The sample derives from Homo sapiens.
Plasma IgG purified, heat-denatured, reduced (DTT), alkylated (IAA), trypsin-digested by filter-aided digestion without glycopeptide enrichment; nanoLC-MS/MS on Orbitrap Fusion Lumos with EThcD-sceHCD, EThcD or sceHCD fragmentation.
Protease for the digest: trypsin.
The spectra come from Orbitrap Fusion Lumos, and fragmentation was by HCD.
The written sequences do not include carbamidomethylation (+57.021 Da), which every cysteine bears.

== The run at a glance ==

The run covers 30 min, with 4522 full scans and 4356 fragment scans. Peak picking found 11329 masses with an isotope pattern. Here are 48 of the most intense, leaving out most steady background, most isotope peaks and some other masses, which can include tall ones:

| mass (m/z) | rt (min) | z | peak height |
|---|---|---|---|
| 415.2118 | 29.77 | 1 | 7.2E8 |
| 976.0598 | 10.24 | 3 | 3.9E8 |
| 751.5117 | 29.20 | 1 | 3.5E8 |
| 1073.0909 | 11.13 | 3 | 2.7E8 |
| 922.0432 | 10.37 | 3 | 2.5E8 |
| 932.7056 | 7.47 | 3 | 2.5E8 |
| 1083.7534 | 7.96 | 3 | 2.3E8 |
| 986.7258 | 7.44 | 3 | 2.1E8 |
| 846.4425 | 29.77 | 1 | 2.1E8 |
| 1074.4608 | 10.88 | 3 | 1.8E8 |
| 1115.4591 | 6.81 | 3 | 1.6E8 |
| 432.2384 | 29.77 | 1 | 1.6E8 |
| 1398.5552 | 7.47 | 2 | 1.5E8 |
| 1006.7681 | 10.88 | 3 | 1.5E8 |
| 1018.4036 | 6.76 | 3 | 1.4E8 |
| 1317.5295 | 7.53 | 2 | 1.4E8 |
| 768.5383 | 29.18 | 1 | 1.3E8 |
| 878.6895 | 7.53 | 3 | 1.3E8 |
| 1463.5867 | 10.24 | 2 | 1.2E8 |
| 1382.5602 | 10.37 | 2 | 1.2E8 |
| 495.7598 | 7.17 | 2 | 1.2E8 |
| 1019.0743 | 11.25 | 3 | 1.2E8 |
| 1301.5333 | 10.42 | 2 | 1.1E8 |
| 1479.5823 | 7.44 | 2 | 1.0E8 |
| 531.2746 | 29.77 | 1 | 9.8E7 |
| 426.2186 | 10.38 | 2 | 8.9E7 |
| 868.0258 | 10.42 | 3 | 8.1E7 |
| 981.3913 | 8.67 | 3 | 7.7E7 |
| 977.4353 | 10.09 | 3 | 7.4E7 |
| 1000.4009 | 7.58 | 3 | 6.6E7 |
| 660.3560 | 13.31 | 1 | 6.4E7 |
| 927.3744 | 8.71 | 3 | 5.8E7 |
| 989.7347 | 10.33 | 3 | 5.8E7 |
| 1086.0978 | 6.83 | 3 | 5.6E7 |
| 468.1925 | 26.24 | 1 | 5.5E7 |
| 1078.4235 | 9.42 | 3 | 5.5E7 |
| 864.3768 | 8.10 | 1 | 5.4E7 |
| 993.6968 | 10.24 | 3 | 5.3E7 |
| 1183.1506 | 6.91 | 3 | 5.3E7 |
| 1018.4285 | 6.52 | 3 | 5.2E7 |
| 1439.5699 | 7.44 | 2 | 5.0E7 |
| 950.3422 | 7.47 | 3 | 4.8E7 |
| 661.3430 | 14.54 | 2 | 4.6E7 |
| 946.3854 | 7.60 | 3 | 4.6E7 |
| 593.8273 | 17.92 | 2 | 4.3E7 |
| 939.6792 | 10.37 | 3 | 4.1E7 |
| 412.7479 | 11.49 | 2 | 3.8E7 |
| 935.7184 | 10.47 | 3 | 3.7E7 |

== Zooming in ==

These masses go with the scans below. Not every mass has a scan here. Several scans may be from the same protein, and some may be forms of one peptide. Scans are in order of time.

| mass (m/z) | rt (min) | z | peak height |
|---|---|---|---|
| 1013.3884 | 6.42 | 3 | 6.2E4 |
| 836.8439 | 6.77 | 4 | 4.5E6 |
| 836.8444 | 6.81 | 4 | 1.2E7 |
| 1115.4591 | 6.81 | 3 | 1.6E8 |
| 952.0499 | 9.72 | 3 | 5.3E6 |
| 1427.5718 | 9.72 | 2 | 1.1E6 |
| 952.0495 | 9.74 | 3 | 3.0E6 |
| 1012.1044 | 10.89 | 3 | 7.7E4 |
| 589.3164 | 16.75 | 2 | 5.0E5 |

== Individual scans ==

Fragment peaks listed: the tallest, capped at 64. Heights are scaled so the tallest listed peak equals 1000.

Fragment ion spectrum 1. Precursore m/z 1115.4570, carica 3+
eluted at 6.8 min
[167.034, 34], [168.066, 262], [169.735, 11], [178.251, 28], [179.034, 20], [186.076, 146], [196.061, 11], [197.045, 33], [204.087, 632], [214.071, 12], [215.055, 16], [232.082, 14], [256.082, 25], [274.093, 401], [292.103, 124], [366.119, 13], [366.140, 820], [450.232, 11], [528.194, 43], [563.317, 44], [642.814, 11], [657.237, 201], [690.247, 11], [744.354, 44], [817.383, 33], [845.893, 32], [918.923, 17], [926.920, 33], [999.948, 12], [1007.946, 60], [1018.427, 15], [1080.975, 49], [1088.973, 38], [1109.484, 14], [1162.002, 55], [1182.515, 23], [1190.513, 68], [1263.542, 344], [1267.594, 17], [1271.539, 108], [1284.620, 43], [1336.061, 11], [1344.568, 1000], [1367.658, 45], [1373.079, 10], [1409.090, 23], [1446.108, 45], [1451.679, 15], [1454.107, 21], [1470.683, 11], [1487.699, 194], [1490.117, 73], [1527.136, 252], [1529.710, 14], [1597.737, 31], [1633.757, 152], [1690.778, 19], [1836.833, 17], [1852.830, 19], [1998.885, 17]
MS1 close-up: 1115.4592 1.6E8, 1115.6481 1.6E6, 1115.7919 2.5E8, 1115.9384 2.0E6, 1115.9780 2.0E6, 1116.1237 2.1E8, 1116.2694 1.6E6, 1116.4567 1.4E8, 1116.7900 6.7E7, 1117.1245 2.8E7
Assignments: 168.066 oxonium HexNAc-2H2O, 186.076 oxonium HexNAc-H2O, 204.087 oxonium HexNAc, 274.093 oxonium NeuAc-H2O, 292.103 oxonium NeuAc, 366.140 oxonium HexHexNAc, 450.232 y4, 528.194 oxonium Hex2HexNAc, 563.317 y5, 642.814 Y0++, 657.237 oxonium HexHexNAcNeuAc, 744.354 Y1++, 817.383 b7-H2O, 845.893 Y2++, 918.923 Y2+Fuc++, 926.920 Y3++, 1007.946 Y4++, 1088.973 Y5++, 1284.620 Y0, 1487.699 Y1, 1633.757 Y1+Fuc, 1690.778 Y2, 1836.833 Y2+Fuc, 1852.830 Y3
First choice: YKN(+2059.73)NSDISSTR (confidence 0.90)

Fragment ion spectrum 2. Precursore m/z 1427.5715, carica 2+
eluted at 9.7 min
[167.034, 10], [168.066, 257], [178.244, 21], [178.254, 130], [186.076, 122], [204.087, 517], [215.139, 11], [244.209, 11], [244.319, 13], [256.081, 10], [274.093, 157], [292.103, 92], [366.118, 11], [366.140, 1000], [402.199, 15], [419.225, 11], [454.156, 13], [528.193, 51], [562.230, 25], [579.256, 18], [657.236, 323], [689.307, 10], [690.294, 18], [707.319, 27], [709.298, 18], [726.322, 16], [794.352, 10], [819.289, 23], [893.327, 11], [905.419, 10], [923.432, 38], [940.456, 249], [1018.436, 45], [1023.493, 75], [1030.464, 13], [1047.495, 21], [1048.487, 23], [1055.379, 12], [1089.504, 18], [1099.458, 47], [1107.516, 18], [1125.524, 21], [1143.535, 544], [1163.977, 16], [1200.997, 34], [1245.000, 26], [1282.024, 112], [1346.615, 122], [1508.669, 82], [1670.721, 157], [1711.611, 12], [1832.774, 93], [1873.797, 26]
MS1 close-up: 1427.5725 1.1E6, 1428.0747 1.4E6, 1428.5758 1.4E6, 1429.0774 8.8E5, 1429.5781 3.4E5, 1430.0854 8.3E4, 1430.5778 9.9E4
Assignments: 168.066 oxonium HexNAc-2H2O, 186.076 oxonium HexNAc-H2O, 204.087 oxonium HexNAc, 215.139 b2, 274.093 oxonium NeuAc-H2O, 292.103 oxonium NeuAc, 366.140 oxonium HexHexNAc, 402.199 y4-NH3, 419.225 y4, 528.193 oxonium Hex2HexNAc, 562.230 y5-NH3, 579.256 y5, 657.236 oxonium HexHexNAcNeuAc, 689.307 b6-H2O, 690.294 b6-NH3, 707.319 b6, 709.298 y6-NH3, 726.322 y6, 794.352 b7, 940.456 Y0, 1143.535 Y1, 1346.615 Y2, 1508.669 Y3, 1670.721 Y4, 1832.774 Y5
First choice: TLFCN(+1913.68)ASK (confidence 0.90)

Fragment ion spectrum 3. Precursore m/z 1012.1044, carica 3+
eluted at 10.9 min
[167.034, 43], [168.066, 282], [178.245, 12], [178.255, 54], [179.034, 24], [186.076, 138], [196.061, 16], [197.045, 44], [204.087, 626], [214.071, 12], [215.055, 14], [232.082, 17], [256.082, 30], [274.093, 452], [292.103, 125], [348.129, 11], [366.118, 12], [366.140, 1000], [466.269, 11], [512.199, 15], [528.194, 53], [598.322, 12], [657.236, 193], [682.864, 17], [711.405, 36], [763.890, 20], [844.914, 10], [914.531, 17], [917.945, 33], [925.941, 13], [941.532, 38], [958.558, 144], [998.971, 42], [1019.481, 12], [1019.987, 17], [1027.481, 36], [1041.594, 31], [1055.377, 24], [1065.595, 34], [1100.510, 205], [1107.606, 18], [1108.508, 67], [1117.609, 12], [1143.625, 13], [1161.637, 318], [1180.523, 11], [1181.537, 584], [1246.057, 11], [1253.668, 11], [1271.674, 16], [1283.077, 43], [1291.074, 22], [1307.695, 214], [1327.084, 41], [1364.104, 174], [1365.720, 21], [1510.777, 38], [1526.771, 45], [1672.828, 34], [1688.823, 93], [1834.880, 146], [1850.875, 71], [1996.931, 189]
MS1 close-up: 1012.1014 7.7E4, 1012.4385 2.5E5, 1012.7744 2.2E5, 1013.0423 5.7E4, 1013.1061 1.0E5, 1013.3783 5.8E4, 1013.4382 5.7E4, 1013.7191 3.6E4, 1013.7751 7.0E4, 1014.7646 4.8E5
Assignments: 168.066 oxonium HexNAc-2H2O, 186.076 oxonium HexNAc-H2O, 204.087 oxonium HexNAc, 274.093 oxonium NeuAc-H2O, 292.103 oxonium NeuAc, 366.140 oxonium HexHexNAc, 466.269 b5-H2O, 528.194 oxonium Hex2HexNAc, 598.322 b6, 657.236 oxonium HexHexNAcNeuAc, 682.864 Y2++, 711.405 b7, 763.890 Y3++, 844.914 Y4++, 925.941 Y5++, 958.558 Y0, 1161.637 Y1, 1526.771 Y3, 1688.823 Y4, 1850.875 Y5
First choice: TPLTANITK plus an N-glycan near 2076 Da; its composition is open (confidence 0.90)

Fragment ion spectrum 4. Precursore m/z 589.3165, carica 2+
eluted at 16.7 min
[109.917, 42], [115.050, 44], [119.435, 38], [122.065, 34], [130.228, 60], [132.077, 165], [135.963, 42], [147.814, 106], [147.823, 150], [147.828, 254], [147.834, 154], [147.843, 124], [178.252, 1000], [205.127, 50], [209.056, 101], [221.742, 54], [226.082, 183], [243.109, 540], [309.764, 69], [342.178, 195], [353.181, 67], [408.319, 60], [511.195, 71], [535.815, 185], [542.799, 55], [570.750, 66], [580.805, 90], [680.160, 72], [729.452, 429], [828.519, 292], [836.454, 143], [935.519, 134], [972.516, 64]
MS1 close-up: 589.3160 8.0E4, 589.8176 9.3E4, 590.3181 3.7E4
Assignments: none made
First choice: no reliable match

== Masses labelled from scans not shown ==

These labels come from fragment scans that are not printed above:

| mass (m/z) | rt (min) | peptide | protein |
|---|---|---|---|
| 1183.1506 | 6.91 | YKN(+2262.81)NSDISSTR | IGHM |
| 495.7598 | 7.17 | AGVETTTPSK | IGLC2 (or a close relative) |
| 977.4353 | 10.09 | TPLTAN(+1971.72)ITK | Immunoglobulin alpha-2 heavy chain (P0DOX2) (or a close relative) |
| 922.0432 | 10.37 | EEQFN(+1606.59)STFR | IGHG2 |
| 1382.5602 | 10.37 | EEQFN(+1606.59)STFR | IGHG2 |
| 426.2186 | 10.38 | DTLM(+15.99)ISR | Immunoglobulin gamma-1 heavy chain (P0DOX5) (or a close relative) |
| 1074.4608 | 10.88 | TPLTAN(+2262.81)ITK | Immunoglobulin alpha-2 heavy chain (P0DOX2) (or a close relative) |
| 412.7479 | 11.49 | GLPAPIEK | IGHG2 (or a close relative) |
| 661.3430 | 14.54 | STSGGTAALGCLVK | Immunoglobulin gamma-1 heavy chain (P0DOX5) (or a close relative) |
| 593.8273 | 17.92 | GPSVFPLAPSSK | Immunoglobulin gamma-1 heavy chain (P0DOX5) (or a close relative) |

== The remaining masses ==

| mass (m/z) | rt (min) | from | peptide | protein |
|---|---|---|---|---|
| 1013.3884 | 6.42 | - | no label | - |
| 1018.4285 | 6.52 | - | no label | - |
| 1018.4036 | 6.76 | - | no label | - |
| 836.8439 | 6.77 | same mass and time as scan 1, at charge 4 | YKN(+2059.73)NSDISSTR | IGHM |
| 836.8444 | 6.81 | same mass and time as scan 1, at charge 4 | YKN(+2059.73)NSDISSTR | IGHM |
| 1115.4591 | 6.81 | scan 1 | YKN(+2059.73)NSDISSTR | IGHM |
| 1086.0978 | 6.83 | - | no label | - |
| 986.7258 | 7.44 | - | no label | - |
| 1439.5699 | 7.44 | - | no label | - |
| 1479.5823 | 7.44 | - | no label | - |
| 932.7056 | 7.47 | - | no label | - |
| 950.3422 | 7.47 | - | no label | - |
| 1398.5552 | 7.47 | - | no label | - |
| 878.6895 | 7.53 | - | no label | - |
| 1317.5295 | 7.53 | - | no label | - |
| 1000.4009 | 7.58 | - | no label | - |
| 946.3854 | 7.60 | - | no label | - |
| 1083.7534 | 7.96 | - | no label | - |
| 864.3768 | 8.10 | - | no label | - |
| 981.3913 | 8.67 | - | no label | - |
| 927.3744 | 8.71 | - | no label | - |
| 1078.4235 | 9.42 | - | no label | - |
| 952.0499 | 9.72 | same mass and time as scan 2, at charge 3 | TLFCN(+1913.68)ASK | C4BPB |
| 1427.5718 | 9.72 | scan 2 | TLFCN(+1913.68)ASK | C4BPB |
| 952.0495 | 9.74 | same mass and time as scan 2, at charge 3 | TLFCN(+1913.68)ASK | C4BPB |
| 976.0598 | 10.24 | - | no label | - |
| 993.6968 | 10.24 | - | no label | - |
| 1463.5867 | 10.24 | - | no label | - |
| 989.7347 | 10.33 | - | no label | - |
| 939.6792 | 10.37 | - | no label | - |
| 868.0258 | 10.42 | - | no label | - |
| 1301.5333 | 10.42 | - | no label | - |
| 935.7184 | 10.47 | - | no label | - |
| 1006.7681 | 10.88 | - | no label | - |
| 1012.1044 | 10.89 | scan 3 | TPLTANITK, glycosylated (about 2076 Da of glycan, composition uncertain) | Immunoglobulin alpha-2 heavy chain (P0DOX2) (or a close relative) |
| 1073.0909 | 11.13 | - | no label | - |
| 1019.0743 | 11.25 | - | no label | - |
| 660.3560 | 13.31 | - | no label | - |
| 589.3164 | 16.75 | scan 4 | no label | - |
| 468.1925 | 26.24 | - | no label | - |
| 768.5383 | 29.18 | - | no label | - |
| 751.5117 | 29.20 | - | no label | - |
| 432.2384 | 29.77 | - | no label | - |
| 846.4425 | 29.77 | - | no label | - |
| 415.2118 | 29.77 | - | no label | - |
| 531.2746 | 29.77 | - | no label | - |